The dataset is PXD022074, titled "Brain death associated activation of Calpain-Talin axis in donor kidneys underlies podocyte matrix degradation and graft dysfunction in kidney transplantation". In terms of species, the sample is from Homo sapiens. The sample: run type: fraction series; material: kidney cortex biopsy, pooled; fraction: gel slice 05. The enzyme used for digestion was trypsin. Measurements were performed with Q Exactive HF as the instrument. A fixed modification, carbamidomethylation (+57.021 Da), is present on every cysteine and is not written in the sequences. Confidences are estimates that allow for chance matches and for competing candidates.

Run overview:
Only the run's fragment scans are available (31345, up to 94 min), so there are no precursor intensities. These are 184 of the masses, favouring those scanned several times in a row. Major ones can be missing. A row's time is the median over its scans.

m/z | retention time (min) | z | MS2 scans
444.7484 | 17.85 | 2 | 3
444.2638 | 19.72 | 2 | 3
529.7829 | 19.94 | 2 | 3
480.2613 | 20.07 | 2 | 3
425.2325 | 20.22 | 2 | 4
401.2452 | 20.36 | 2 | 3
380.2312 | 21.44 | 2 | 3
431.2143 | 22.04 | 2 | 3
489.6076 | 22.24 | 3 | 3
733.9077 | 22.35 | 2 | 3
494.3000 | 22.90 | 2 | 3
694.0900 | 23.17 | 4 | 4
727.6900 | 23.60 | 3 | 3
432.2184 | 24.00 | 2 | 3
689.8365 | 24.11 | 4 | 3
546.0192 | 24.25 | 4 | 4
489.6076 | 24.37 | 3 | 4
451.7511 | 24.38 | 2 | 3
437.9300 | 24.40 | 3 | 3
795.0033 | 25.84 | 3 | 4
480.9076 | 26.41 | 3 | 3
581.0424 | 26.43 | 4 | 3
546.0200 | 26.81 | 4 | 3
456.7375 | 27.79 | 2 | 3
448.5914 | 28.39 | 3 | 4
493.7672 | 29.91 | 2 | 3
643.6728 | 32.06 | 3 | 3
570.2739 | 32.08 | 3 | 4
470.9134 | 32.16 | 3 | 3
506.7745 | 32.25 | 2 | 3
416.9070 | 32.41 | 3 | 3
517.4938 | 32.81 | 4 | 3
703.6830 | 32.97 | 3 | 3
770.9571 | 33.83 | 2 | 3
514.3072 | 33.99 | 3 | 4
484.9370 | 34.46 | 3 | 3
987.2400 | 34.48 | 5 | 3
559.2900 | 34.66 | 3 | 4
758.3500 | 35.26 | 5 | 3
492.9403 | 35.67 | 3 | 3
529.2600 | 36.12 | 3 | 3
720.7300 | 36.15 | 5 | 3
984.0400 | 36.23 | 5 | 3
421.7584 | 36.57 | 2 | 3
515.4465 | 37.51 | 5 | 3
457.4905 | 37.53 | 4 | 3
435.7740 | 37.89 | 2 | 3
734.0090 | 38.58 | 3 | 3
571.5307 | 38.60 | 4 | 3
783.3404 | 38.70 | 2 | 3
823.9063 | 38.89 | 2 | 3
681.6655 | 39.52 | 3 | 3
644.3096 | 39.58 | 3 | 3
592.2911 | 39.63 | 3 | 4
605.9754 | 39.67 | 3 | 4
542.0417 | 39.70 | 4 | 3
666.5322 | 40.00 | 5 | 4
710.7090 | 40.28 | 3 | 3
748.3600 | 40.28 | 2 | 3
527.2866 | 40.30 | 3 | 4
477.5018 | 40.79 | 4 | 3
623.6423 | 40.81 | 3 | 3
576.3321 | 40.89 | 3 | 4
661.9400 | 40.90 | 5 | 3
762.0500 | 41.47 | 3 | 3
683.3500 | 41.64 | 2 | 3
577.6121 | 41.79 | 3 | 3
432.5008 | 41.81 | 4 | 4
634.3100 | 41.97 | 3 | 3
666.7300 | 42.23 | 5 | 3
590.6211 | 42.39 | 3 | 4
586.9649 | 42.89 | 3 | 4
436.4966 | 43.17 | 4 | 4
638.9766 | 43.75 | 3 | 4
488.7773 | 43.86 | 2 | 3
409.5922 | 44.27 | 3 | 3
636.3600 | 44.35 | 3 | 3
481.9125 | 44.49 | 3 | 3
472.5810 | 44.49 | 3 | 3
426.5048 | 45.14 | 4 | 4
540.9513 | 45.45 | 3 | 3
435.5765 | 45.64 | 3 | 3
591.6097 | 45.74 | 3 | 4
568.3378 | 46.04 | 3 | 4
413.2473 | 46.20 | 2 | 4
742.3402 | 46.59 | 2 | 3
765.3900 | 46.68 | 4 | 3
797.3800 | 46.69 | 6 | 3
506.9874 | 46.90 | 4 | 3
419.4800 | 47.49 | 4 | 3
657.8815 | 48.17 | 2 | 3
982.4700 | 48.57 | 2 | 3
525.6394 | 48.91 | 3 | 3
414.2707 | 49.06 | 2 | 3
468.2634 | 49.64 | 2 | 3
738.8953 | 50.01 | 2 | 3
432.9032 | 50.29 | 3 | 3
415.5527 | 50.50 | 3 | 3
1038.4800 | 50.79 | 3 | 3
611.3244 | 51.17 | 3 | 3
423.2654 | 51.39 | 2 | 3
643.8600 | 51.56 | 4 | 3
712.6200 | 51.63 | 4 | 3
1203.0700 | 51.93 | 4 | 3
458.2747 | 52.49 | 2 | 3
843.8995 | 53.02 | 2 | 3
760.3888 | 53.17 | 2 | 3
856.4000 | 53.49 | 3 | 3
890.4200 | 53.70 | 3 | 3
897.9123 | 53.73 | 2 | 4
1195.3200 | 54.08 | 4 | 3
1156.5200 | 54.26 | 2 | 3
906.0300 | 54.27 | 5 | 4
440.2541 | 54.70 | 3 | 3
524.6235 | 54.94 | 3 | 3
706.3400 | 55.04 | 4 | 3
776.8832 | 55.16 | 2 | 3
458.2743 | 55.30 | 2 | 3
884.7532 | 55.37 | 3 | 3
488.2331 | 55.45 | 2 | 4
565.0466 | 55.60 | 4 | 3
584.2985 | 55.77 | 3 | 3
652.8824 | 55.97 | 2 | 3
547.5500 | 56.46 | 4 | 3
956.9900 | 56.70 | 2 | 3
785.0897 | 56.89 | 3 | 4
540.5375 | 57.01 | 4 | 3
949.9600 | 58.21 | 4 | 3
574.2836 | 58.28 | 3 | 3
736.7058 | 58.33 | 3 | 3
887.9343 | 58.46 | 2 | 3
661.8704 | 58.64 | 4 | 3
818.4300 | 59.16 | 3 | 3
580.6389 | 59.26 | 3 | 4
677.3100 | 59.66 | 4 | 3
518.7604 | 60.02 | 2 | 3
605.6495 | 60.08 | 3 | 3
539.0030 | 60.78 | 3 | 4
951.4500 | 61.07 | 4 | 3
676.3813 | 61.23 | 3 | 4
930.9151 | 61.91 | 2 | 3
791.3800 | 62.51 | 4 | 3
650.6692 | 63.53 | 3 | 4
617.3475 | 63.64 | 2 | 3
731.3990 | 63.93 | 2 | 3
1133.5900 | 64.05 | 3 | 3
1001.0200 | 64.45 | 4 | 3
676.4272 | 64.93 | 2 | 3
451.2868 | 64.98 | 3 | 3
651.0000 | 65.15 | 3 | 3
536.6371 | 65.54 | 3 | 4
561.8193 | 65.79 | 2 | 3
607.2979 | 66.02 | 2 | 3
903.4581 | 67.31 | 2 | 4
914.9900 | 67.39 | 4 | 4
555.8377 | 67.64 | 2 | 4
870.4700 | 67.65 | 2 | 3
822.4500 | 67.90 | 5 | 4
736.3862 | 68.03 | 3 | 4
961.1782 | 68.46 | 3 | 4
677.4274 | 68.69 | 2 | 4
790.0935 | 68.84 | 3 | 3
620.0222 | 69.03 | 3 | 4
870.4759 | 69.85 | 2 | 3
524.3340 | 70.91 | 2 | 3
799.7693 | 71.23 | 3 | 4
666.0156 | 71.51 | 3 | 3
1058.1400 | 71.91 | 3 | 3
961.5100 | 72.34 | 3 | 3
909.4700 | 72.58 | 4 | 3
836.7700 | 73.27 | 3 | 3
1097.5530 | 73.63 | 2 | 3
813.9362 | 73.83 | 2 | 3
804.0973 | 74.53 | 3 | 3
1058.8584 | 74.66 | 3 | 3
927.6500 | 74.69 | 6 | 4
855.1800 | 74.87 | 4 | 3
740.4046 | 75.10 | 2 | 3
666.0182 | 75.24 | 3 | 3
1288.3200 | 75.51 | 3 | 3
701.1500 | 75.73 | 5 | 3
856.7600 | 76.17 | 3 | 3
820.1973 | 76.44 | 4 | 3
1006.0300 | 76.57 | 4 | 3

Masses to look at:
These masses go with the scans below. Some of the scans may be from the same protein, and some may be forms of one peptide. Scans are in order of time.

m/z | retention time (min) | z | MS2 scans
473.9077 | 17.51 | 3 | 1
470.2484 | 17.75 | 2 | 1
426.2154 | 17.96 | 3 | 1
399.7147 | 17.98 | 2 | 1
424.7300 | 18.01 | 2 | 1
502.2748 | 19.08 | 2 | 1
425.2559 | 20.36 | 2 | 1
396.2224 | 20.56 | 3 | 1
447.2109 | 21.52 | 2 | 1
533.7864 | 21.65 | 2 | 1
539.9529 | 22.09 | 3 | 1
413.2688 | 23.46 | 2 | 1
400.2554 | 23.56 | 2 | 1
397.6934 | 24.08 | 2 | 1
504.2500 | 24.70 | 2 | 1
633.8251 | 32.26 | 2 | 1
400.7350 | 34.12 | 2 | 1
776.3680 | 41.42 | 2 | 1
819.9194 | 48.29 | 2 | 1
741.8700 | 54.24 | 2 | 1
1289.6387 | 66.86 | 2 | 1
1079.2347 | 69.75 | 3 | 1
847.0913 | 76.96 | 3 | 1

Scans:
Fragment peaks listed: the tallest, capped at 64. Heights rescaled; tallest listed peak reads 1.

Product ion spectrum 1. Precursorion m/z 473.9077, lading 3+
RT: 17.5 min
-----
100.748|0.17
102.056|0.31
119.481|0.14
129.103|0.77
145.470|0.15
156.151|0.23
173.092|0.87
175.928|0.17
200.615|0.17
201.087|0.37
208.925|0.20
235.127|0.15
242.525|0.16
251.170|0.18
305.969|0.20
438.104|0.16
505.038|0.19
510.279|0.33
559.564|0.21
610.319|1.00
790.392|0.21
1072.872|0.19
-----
Identified fragments:
790.392 → y6
510.279 → y8++
610.319 → y10++
201.087 → b2
173.092 → a2
102.056 → imm(E)
Candidates:
- AEAEKTEQEKTR (probable, 90%)
Source protein: WASH complex subunit 2A (WASHC2A, Q641Q2) (or a close relative)

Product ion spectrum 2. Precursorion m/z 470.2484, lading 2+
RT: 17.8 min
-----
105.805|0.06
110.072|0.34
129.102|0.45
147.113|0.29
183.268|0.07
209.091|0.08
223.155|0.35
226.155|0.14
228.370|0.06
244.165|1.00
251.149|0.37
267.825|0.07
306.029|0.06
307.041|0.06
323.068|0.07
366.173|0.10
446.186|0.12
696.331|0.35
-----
Identified fragments:
147.113 → y1
244.165 → y2
251.149 → b2
366.173 → b3
696.331 → b6
129.102 → y1-H2O
226.155 → y2-H2O
223.155 → a2
446.186 → DKSD internal
110.072 → imm(H)
Candidates:
- HLDKSDPK (confident, 99%)
Source protein: Stalled ribosome sensor GCN1 (GCN1, Q92616)

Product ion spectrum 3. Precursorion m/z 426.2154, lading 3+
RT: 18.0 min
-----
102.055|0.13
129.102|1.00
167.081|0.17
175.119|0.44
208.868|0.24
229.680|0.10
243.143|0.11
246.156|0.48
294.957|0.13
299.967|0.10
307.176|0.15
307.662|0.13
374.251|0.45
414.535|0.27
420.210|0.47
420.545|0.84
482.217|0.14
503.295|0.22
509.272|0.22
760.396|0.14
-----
Identified fragments:
175.119 → y1
246.156 → y2
374.251 → y3
503.295 → y4
760.396 → y6
509.272 → y8++
243.143 → y4-H2O++
307.176 → y5-H2O++
420.210 → parent-H2O+++
420.545 → parent-NH3+++
102.055 → imm(E)
Candidates:
- QMKEEQEKAR (confident, 99%)
Source protein: Kinesin-like protein KIF21A (KIF21A, Q7Z4S6)

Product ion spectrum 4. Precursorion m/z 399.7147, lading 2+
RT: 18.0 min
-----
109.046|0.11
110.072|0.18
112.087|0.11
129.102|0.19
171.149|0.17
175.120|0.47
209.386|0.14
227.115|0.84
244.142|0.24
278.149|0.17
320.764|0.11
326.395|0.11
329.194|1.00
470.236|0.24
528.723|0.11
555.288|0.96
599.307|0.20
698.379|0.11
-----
Identified fragments:
175.120 → y1
329.194 → y3
555.288 → y5
278.149 → y5++
244.142 → b2
470.236 → b4
227.115 → b2-NH3
112.087 → imm(R-NH3)
Candidates:
- SRPEPGR (probable, 90%)
Source protein: Serine/threonine-protein kinase MRCK alpha (CDC42BPA, Q5VT25)

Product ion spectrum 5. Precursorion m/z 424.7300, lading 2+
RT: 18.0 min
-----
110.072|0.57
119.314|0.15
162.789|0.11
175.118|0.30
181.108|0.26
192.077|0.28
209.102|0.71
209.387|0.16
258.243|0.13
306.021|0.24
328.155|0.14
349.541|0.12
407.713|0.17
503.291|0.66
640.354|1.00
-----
Identified fragments:
175.118 → y1
503.291 → y4
640.354 → y5
209.102 → b2
328.155 → b3-H2O
181.108 → a2
110.072 → imm(H)
Candidates:
- AHHSQLR (probable, 95%)
Source protein: Brefeldin A-inhibited guanine nucleotide-exchange protein 1 (ARFGEF1, Q9Y6D6)

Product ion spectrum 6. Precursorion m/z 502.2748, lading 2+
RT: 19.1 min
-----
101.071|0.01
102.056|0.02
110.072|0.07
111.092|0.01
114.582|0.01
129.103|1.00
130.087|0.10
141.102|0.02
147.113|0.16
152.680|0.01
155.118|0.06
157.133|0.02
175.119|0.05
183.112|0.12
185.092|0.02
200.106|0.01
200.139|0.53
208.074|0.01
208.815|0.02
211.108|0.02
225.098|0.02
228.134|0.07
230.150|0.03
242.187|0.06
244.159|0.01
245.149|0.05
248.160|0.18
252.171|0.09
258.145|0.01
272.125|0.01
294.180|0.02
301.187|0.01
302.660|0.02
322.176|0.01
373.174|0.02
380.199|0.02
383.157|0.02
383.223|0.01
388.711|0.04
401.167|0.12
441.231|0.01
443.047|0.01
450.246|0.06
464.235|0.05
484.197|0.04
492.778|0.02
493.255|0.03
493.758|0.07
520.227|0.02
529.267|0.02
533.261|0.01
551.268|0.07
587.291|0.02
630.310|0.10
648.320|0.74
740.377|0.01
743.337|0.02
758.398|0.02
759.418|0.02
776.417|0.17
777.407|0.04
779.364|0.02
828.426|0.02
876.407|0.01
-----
Identified fragments:
147.113 → y1
248.160 → y2
464.235 → y4
551.268 → y5
648.320 → y6
776.417 → y7
388.711 → y7++
228.134 → b2
129.103 → y1-H2O
130.087 → y1-NH3
230.150 → y2-H2O
533.261 → y5-H2O
630.310 → y6-H2O
758.398 → y7-H2O
380.199 → y7-NH3++
211.108 → b2-NH3
200.139 → a2
493.758 → parent-NH3++
185.092 → PS internal
242.187 → LK internal
272.125 → PSS internal
401.167 → PSSE internal
102.056 → imm(E)
Candidates:
- NLKPSSETK (confident, 99%)
Source protein: WASH complex subunit 2A (WASHC2A, Q641Q2) (or a close relative)

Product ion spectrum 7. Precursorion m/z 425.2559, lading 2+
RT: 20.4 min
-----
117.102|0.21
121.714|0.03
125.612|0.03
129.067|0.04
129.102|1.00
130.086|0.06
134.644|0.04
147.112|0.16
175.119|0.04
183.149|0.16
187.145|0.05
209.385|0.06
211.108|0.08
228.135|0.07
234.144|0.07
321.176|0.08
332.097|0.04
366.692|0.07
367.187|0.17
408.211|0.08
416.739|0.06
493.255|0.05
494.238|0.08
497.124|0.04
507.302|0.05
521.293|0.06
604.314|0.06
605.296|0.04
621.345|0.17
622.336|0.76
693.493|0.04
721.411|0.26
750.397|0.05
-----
Identified fragments:
147.112 → y1
234.144 → y2
321.176 → y3
408.211 → y4
521.293 → y5
622.336 → y6
721.411 → y7
129.102 → y1-H2O
130.086 → y1-NH3
416.739 → parent-NH3++
Candidates:
- KVTLSSSK (confident, 99%)
Source protein: WASH complex subunit 2A (WASHC2A, Q641Q2)

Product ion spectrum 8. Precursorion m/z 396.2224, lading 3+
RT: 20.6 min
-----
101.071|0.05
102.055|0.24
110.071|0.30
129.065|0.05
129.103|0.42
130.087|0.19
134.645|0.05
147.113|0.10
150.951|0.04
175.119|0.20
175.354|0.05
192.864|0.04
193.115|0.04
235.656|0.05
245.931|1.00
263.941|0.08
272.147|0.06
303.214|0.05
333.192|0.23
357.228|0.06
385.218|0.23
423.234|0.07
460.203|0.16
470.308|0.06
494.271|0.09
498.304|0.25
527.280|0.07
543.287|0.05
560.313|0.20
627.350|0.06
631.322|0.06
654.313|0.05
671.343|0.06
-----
Identified fragments:
147.113 → y1
303.214 → y2
560.313 → y4
385.218 → b3
193.115 → b3++
498.304 → b4
627.350 → b5
129.103 → y1-H2O
130.087 → y1-NH3
543.287 → y4-NH3
272.147 → y4-NH3++
671.343 → y5-H2O
357.228 → a3
470.308 → a4
101.071 → imm(Q)
102.055 → imm(E)
Candidates:
- VRELEQERK (probable, 85%)

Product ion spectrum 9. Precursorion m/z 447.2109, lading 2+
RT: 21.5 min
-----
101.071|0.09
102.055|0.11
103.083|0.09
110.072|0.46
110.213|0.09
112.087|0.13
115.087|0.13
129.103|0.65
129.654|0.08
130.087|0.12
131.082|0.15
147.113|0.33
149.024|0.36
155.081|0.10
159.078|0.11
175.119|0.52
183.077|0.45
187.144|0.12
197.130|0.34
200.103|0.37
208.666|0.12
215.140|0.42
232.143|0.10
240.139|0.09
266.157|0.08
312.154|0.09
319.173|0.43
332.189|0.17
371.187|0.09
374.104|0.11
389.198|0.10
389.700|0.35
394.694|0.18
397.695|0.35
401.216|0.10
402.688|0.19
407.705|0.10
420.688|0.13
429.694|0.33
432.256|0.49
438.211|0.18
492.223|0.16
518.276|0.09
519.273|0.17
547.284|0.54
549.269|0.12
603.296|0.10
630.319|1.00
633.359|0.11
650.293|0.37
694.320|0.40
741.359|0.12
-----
Identified fragments:
175.119 → y1
232.143 → y2
319.173 → y3
432.256 → y4
547.284 → y5
694.320 → y6
200.103 → b2
630.319 → y6-CH4SO
402.688 → y7-H2O++
183.077 → b2-NH3
438.211 → parent-H2O++
101.071 → imm(Q)
112.087 → imm(R-NH3)
Candidates:
- AQM[Oxidation]DLSGR (confident, 99%)
Source protein: Coagulation factor XIII A chain (F13A1, P00488)

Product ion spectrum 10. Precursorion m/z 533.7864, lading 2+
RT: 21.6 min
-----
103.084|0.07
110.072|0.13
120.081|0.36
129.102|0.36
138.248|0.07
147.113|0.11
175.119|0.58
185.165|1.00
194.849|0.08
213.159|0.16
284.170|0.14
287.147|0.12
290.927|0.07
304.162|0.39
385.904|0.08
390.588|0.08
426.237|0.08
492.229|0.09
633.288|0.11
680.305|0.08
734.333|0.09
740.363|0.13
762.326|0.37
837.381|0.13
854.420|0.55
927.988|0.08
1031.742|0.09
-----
Identified fragments:
147.113 → y1
284.170 → y2
740.363 → y7
854.420 → y8
213.159 → b2
129.102 → y1-H2O
837.381 → y8-NH3
185.165 → a2
110.072 → imm(H)
Candidates:
- VINAENAAHK (probable, 85%)
Source protein: Signal-induced proliferation-associated 1-like protein 1 (SIPA1L1, O43166) (or a close relative)

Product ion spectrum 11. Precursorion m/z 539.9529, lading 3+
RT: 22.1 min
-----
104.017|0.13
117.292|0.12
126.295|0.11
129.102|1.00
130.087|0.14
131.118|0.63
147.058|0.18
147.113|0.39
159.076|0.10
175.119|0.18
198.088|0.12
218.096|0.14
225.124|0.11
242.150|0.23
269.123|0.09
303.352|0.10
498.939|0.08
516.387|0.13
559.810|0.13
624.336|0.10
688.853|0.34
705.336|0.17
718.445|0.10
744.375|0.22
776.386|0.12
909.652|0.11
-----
Identified fragments:
147.113 → y1
516.387 → y4
718.445 → y6
559.810 → y10++
624.336 → y11++
688.853 → y12++
242.150 → b2
129.102 → y1-H2O
130.087 → y1-NH3
744.375 → y13-NH3++
225.124 → b2-NH3
Candidates:
- LQEESQNASDKLKK (probable, 90%)
Source protein: Signal-induced proliferation-associated 1-like protein 1 (SIPA1L1, O43166)

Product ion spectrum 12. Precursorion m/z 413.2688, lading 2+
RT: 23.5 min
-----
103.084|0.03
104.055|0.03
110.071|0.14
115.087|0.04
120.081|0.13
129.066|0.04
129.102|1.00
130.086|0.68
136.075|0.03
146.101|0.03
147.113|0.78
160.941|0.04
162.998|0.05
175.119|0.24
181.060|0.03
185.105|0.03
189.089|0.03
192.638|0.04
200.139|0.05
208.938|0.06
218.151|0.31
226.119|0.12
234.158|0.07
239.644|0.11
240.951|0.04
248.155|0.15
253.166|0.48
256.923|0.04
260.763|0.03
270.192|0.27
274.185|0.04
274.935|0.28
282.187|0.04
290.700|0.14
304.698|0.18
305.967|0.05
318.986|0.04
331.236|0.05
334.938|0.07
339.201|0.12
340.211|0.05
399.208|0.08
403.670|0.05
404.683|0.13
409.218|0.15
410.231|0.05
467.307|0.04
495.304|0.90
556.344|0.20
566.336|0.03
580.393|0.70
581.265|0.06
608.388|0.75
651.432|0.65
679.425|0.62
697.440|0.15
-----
Identified fragments:
147.113 → y1
218.151 → y2
331.236 → y3
556.344 → y5
270.192 → b2
495.304 → b4
248.155 → b4++
608.388 → b5
304.698 → b5++
679.425 → b6
129.102 → y1-H2O
130.086 → y1-NH3
200.139 → y2-H2O
253.166 → b2-NH3
239.644 → b4-NH3++
467.307 → a4
580.393 → a5
651.432 → a6
226.119 → PQ internal
339.201 → PQL internal
Candidates:
- IRPQLAK (probable, 90%)
Source protein: Kinesin-like protein KIF21A (KIF21A, Q7Z4S6)

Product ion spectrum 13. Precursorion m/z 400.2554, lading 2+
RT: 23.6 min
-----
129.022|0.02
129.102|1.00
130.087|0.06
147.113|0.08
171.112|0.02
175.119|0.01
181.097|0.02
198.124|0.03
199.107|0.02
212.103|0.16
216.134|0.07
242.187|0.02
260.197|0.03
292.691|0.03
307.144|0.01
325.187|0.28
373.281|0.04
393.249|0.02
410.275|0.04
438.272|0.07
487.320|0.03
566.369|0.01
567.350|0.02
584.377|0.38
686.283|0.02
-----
Identified fragments:
147.113 → y1
260.197 → y2
373.281 → y3
487.320 → y4
584.377 → y5
292.691 → y5++
216.134 → b2
129.102 → y1-H2O
130.087 → y1-NH3
242.187 → y2-H2O
567.350 → y5-NH3
198.124 → b2-H2O
199.107 → b2-NH3
325.187 → PNL internal
438.272 → PNLL internal
Candidates:
- SKPNLLK (confident, 99%)
Source protein: Brefeldin A-inhibited guanine nucleotide-exchange protein 1 (ARFGEF1, Q9Y6D6) (or a close relative)

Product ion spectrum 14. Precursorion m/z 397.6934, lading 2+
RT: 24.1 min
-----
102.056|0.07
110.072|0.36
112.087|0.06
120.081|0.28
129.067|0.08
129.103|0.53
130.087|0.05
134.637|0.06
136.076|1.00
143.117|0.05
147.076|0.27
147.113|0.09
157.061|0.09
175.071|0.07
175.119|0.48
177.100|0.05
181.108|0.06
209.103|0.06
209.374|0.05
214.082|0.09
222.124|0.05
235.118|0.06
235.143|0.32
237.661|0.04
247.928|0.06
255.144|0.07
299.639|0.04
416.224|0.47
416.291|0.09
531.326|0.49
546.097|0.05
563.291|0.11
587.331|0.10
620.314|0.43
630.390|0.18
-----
Identified fragments:
175.119 → y1
416.224 → y4
563.291 → y5
620.314 → y6
175.071 → b2
255.144 → y2-NH3
157.061 → b2-H2O
214.082 → b3-H2O
147.076 → a2
112.087 → imm(R-NH3)
120.081 → imm(F)
Candidates:
- SSGFGSPR (confident, 98%)
Source protein: Pleckstrin homology domain-containing family G member 3 (PLEKHG3, A1L390)

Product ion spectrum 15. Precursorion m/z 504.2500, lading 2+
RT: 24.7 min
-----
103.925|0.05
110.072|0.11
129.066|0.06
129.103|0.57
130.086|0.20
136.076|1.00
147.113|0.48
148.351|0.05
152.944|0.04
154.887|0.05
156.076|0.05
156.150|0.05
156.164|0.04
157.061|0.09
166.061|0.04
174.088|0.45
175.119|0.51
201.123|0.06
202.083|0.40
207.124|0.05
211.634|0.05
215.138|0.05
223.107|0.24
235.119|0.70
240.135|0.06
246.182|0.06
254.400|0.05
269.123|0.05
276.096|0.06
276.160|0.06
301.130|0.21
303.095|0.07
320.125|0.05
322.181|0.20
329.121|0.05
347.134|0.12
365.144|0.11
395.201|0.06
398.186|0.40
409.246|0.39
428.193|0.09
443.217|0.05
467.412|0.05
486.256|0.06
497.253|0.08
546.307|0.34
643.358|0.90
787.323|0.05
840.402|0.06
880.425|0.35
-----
Identified fragments:
147.113 → y1
246.182 → y2
409.246 → y3
546.307 → y4
643.358 → y5
322.181 → y5++
202.083 → b2
365.144 → b3
129.103 → y1-H2O
130.086 → y1-NH3
395.201 → y6-NH3++
347.134 → b3-H2O
174.088 → a2
207.124 → PH-CO internal
235.119 → PH internal
301.130 → HY internal
398.186 → YPH internal
497.253 → PHYV internal
110.072 → imm(H)
136.076 → imm(Y)
Candidates:
- NSYPHYVK (confident, 99%)
Source protein: NADH-ubiquinone oxidoreductase chain 5 (MT-ND5, P03915)

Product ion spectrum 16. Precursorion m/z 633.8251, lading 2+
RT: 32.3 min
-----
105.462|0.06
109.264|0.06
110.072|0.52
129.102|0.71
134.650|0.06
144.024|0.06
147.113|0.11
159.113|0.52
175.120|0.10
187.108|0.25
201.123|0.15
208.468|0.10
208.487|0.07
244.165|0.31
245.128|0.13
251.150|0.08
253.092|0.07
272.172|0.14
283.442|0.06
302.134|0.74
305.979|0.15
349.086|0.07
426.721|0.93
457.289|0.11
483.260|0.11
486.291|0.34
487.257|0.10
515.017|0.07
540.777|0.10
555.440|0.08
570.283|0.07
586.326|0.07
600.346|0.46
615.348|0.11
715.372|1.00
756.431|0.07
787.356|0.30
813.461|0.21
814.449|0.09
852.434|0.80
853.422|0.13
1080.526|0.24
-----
Identified fragments:
175.120 → y1
272.172 → y2
600.346 → y5
715.372 → y6
852.434 → y7
426.721 → y7++
483.260 → y8++
1080.526 → y9
540.777 → y9++
187.108 → b2
302.134 → b3
159.113 → a2
201.123 → SI internal
251.150 → IH internal
253.092 → HD internal
110.072 → imm(H)
Candidates:
- SVDIHDSIQPR (confident, 99%)
Source protein: Brefeldin A-inhibited guanine nucleotide-exchange protein 1 (ARFGEF1, Q9Y6D6)

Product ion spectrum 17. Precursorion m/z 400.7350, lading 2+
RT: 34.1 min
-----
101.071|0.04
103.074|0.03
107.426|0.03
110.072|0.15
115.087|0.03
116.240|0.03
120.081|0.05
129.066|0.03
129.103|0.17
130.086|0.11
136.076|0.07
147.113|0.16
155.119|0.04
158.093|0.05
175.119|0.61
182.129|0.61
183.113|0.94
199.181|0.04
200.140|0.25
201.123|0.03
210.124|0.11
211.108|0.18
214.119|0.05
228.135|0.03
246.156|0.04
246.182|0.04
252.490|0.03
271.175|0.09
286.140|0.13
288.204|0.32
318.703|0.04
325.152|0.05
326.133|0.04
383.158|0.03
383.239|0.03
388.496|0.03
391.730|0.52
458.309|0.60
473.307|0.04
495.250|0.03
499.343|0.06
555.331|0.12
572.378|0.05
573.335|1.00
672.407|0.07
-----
Identified fragments:
175.119 → y1
288.204 → y2
458.309 → y4
573.335 → y5
672.407 → y6
228.135 → b2
158.093 → y1-NH3
271.175 → y2-NH3
555.331 → y5-H2O
210.124 → b2-H2O
211.108 → b2-NH3
325.152 → b3-H2O
326.133 → b3-NH3
383.158 → b4-NH3
101.071 → a1
200.140 → a2
391.730 → parent-H2O++
286.140 → DGL internal
Candidates:
- QVDGLIR (confident, 99%)
Source protein: WASH complex subunit 2A (WASHC2A, Q641Q2) (or a close relative)

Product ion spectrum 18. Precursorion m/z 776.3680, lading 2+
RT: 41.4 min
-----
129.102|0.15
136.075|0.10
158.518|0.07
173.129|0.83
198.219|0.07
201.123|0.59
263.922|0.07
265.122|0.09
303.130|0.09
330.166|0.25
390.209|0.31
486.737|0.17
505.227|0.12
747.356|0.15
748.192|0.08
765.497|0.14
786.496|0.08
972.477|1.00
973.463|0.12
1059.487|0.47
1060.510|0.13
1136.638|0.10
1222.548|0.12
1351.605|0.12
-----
Identified fragments:
390.209 → y4
505.227 → y5
747.356 → y7
972.477 → y9
486.737 → y9++
1059.487 → y10
1222.548 → y11
1351.605 → y12
201.123 → b2
330.166 → b3
173.129 → a2
136.075 → imm(Y)
Candidates:
- SIEYSPQLEDAGSR (confident, 99%)
Source protein: Basement membrane-specific heparan sulfate proteoglycan core protein (HSPG2, P98160)

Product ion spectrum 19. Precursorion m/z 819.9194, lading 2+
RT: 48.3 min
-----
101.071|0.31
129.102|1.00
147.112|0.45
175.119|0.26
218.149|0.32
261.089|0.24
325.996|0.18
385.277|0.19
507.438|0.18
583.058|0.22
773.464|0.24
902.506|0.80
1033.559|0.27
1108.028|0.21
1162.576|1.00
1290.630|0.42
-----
Identified fragments:
147.112 → y1
218.149 → y2
773.464 → b6
902.506 → b7
129.102 → y1-H2O
261.089 → EM internal
101.071 → imm(Q)
Candidates:
- RLLYNLEMEQMAK (confident, 99%)
Source protein: Brefeldin A-inhibited guanine nucleotide-exchange protein 1 (ARFGEF1, Q9Y6D6) (or a close relative)

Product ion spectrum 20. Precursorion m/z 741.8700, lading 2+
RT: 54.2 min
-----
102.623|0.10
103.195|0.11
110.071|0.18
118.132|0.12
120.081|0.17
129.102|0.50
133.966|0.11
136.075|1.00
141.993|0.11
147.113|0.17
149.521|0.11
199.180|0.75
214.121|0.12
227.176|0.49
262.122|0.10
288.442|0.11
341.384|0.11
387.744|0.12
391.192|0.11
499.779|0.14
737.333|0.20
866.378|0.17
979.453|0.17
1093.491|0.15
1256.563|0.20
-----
Identified fragments:
147.113 → y1
737.333 → y6
866.378 → y7
979.453 → y8
1093.491 → y9
1256.563 → y10
227.176 → b2
129.102 → y1-H2O
199.180 → a2
136.075 → imm(Y)
Candidates:
- LLYNLEMEQMAK (confident, 99%)
Source protein: Brefeldin A-inhibited guanine nucleotide-exchange protein 1 (ARFGEF1, Q9Y6D6) (or a close relative)

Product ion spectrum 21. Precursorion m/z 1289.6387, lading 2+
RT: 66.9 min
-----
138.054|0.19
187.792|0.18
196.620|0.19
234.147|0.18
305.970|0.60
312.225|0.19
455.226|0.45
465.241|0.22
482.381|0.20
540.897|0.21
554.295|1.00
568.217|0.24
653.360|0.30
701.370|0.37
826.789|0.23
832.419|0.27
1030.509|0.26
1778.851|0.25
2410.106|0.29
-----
Identified fragments:
234.147 → y2
832.419 → y7
1030.509 → y9
1778.851 → y16
554.295 → b7
653.360 → b8
465.241 → b6-H2O
455.226 → PAGSAA internal
Candidates:
- VPAGSAAVFPCIASGYPTPDISWSK (probable, 90%)
Source protein: Basement membrane-specific heparan sulfate proteoglycan core protein (HSPG2, P98160)

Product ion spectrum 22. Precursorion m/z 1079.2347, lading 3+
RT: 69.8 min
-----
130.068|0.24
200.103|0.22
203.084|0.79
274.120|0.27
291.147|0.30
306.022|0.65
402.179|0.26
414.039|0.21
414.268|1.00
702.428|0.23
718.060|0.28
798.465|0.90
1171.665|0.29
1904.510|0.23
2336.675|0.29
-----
Identified fragments:
414.268 → y4
798.465 → y8
1171.665 → y11
203.084 → b2
274.120 → b3
402.179 → b4
200.103 → AQ internal
Candidates:
- MAAQIIGNMYSLTDQKDLAPYLPSVTPGLK (possible, 60%)
Source protein: Stalled ribosome sensor GCN1 (GCN1, Q92616), if the peptide is right

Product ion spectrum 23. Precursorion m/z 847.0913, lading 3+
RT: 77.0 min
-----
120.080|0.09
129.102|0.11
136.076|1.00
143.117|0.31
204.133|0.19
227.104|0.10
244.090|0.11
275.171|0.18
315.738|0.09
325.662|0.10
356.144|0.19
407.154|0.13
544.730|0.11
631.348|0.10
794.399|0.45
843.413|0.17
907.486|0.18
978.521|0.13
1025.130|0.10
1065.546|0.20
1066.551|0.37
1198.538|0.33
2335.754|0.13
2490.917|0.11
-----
Identified fragments:
204.133 → y2
275.171 → y3
631.348 → y6
794.399 → y7
907.486 → y8
978.521 → y9
1065.546 → y10
843.413 → b8
1198.538 → b11
129.102 → y1-H2O
143.117 → a2
227.104 → PE internal
244.090 → NE internal
356.144 → PEE internal
407.154 → YNE internal
136.076 → imm(Y)
Candidates:
- GINDSKDLPEEYLSAIYNEIAGK (probable, 90%)
Source protein: Brefeldin A-inhibited guanine nucleotide-exchange protein 1 (ARFGEF1, Q9Y6D6)

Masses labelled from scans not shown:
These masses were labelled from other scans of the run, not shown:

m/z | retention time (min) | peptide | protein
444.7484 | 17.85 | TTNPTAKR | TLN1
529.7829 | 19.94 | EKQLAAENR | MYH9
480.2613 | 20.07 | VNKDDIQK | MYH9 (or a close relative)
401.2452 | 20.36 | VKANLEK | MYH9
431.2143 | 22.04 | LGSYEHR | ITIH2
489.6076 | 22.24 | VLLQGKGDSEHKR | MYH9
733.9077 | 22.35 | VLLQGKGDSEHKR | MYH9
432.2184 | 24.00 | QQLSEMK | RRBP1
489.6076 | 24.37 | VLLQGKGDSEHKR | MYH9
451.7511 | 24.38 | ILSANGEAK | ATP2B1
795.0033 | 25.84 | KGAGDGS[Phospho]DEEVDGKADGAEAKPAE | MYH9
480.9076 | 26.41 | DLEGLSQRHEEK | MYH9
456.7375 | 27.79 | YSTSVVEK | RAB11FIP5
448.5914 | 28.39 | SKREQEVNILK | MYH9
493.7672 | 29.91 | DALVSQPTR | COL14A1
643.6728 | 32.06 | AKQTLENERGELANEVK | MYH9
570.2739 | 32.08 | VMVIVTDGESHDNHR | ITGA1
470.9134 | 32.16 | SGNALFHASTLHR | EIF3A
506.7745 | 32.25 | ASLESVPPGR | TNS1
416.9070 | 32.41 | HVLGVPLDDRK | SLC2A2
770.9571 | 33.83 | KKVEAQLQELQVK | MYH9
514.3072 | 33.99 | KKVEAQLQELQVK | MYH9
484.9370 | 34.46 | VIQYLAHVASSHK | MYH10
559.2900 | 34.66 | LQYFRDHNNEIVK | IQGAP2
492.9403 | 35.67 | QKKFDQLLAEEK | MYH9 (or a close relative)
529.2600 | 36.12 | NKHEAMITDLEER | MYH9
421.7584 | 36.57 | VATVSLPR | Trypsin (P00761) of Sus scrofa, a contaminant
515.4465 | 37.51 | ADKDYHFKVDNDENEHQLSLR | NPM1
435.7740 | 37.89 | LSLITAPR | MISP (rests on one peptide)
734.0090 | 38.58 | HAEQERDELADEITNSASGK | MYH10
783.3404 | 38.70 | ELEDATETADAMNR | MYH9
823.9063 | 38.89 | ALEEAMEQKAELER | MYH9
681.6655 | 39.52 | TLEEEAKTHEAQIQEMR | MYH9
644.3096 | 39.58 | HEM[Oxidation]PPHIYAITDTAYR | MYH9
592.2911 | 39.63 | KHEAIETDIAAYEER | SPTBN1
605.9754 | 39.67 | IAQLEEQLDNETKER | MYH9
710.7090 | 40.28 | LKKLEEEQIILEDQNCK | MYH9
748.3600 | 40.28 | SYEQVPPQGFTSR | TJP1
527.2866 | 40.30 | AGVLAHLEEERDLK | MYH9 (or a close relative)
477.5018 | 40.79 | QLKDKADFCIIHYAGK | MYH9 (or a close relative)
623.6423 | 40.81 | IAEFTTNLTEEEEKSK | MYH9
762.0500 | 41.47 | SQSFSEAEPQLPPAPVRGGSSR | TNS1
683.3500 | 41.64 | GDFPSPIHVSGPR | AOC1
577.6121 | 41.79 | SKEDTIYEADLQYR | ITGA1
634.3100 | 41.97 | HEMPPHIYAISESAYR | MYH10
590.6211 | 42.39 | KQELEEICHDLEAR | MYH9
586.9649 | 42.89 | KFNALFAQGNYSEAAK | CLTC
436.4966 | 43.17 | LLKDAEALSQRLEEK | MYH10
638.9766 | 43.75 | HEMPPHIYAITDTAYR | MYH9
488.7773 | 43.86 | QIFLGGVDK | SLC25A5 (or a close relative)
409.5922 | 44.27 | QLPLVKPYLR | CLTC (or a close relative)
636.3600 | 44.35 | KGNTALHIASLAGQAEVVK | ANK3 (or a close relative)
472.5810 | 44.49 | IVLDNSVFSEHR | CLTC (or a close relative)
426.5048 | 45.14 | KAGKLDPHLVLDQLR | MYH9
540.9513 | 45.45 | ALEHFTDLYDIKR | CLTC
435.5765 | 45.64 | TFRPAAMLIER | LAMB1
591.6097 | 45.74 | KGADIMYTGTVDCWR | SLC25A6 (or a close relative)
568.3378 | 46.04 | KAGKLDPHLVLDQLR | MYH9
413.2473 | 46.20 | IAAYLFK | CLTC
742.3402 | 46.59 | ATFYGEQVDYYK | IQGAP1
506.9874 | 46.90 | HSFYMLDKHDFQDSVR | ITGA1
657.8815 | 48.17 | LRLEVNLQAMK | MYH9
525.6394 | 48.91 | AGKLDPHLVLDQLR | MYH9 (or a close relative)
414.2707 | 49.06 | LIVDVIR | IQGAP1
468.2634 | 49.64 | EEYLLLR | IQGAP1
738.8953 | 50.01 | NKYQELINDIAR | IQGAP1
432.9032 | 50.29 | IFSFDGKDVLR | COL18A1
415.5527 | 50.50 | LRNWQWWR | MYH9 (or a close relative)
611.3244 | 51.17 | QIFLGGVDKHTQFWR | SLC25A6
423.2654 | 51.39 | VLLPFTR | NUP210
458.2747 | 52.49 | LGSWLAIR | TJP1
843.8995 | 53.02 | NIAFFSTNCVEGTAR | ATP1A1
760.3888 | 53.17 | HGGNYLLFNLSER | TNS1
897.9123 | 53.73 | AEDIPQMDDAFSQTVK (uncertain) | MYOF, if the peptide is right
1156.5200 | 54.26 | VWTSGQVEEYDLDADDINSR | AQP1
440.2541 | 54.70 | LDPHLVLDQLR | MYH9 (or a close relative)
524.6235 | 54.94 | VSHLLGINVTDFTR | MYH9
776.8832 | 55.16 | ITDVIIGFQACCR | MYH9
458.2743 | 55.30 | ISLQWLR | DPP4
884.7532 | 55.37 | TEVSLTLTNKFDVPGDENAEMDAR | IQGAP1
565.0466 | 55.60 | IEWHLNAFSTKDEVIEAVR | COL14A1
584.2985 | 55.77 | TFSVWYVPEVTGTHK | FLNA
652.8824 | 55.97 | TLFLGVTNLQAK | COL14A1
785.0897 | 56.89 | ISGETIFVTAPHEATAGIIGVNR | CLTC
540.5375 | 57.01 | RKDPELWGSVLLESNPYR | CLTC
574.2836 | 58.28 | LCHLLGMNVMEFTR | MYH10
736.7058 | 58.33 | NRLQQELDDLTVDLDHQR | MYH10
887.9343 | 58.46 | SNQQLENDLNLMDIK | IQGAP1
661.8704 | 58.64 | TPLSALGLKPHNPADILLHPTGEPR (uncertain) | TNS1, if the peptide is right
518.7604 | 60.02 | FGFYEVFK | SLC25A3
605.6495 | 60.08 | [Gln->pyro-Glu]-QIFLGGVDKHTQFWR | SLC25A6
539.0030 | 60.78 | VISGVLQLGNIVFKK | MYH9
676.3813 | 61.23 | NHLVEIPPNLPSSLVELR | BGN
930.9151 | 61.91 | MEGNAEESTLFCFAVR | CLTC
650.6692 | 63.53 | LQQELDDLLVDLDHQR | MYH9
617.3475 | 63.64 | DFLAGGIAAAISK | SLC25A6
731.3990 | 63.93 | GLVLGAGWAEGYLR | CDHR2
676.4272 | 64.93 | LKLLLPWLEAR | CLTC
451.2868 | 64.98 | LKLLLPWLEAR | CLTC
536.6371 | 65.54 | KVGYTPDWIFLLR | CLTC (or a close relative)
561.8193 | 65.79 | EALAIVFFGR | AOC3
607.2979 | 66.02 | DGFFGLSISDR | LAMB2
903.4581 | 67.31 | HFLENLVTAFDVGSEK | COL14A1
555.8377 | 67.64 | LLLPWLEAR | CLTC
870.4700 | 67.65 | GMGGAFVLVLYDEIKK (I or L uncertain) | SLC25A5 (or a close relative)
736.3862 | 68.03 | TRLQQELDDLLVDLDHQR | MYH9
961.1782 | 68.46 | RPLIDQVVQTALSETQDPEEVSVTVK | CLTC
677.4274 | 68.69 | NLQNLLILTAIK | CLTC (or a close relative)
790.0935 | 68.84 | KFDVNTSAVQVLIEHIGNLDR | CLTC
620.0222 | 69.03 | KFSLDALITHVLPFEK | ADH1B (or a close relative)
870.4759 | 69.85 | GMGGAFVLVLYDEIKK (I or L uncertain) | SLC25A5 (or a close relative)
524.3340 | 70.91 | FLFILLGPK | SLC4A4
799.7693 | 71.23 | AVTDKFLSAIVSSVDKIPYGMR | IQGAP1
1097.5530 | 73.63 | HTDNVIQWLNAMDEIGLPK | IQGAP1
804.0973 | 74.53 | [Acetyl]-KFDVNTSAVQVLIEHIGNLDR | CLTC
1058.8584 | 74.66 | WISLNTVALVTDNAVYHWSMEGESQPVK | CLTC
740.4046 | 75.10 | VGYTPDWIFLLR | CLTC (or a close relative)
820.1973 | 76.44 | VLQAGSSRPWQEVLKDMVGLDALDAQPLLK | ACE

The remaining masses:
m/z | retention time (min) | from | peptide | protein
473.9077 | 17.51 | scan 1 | AEAEKTEQEKTR | WASHC2A (or a close relative)
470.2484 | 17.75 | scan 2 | HLDKSDPK | GCN1
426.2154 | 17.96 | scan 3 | QMKEEQEKAR | KIF21A
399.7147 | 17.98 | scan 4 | SRPEPGR | CDC42BPA
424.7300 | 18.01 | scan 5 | AHHSQLR | ARFGEF1
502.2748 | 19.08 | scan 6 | NLKPSSETK | WASHC2A (or a close relative)
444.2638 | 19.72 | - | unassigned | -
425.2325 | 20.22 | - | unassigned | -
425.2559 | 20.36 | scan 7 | KVTLSSSK | WASHC2A
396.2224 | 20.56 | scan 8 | VRELEQERK | -
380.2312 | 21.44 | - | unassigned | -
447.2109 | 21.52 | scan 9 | AQM[Oxidation]DLSGR | F13A1
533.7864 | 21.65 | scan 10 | VINAENAAHK | SIPA1L1 (or a close relative)
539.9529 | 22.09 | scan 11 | LQEESQNASDKLKK | SIPA1L1
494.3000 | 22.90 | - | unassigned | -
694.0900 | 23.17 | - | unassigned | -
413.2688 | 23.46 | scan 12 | IRPQLAK | KIF21A
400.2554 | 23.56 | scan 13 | SKPNLLK | ARFGEF1 (or a close relative)
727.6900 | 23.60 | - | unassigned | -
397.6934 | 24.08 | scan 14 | SSGFGSPR | PLEKHG3
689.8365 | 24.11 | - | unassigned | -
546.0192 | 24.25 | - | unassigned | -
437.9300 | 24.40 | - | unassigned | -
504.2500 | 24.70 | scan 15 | NSYPHYVK | MT-ND5
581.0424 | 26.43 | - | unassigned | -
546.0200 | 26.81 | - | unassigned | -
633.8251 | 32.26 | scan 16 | SVDIHDSIQPR | ARFGEF1
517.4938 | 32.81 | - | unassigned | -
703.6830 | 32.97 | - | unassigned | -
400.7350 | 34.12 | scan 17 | QVDGLIR | WASHC2A (or a close relative)
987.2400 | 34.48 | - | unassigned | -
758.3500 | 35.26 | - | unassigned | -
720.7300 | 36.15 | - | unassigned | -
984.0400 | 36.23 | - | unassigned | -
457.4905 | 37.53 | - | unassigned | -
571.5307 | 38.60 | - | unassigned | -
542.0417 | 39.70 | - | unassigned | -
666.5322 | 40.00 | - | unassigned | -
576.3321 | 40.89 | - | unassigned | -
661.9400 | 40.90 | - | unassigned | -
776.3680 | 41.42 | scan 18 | SIEYSPQLEDAGSR | HSPG2
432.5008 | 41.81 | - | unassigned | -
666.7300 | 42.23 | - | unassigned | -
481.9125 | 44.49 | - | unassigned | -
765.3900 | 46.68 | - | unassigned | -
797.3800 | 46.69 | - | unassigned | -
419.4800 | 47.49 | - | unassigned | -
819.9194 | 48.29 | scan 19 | RLLYNLEMEQMAK | ARFGEF1 (or a close relative)
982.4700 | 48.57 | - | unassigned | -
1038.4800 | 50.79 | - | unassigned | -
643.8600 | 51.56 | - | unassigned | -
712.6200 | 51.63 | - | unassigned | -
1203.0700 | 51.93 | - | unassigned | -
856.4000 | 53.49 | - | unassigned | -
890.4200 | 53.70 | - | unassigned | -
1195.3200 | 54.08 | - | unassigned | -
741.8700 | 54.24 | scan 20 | LLYNLEMEQMAK | ARFGEF1 (or a close relative)
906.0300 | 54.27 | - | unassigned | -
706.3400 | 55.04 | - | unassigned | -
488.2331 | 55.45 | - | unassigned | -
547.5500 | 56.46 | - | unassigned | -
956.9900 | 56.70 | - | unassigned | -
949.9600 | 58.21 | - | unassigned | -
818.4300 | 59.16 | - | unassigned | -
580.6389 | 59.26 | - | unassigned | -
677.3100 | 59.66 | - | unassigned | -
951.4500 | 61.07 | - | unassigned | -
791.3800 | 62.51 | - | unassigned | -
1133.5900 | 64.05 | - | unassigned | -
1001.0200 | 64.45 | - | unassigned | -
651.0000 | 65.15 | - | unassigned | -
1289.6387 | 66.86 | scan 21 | VPAGSAAVFPCIASGYPTPDISWSK | HSPG2
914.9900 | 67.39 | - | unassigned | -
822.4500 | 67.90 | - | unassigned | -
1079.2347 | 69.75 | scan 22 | MAAQIIGNMYSLTDQKDLAPYLPSVTPGLK (uncertain) | GCN1, if the peptide is right
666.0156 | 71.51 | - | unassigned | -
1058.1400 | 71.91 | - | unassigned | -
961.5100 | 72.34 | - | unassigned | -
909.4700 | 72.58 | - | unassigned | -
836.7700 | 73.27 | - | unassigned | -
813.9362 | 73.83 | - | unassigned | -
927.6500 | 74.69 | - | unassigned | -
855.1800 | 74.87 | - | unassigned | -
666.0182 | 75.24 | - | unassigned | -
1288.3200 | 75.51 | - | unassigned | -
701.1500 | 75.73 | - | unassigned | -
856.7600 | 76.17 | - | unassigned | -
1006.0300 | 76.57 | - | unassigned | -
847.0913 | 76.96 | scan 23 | GINDSKDLPEEYLSAIYNEIAGK | ARFGEF1

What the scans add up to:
- Scans 1, 6, 7 and 17: 4 peptides of WASH complex subunit 2A (WASHC2A, Q641Q2). These scans cover residues 64-70, 111-122 and 516-532 of its 1341 residues. 3 of the peptides could also come from a close relative.
- Scans 3 and 12: 2 peptides of Kinesin-like protein KIF21A (KIF21A, Q7Z4S6). These scans cover residues 16-22 and 776-785 of its 1674 residues.
- Scans 5, 13, 16, 19, 20 and 23: 6 peptides of Brefeldin A-inhibited guanine nucleotide-exchange protein 1 (ARFGEF1, Q9Y6D6). These scans cover residues 28-34, 858-880, 908-920, 1569-1579 and 1715-1721 of its 1849 residues. 3 of the peptides could also come from a close relative.
- Scans 10 and 11: 2 peptides of Signal-induced proliferation-associated 1-like protein 1 (SIPA1L1, O43166). These scans cover residues 788-797 and 1779-1792 of its 1804 residues. 1 of the peptides could also come from a close relative.
- Scans 18 and 21: 2 peptides of Basement membrane-specific heparan sulfate proteoglycan core protein (HSPG2, P98160). These scans cover residues 93-106 and 3586-3610 of its 4391 residues.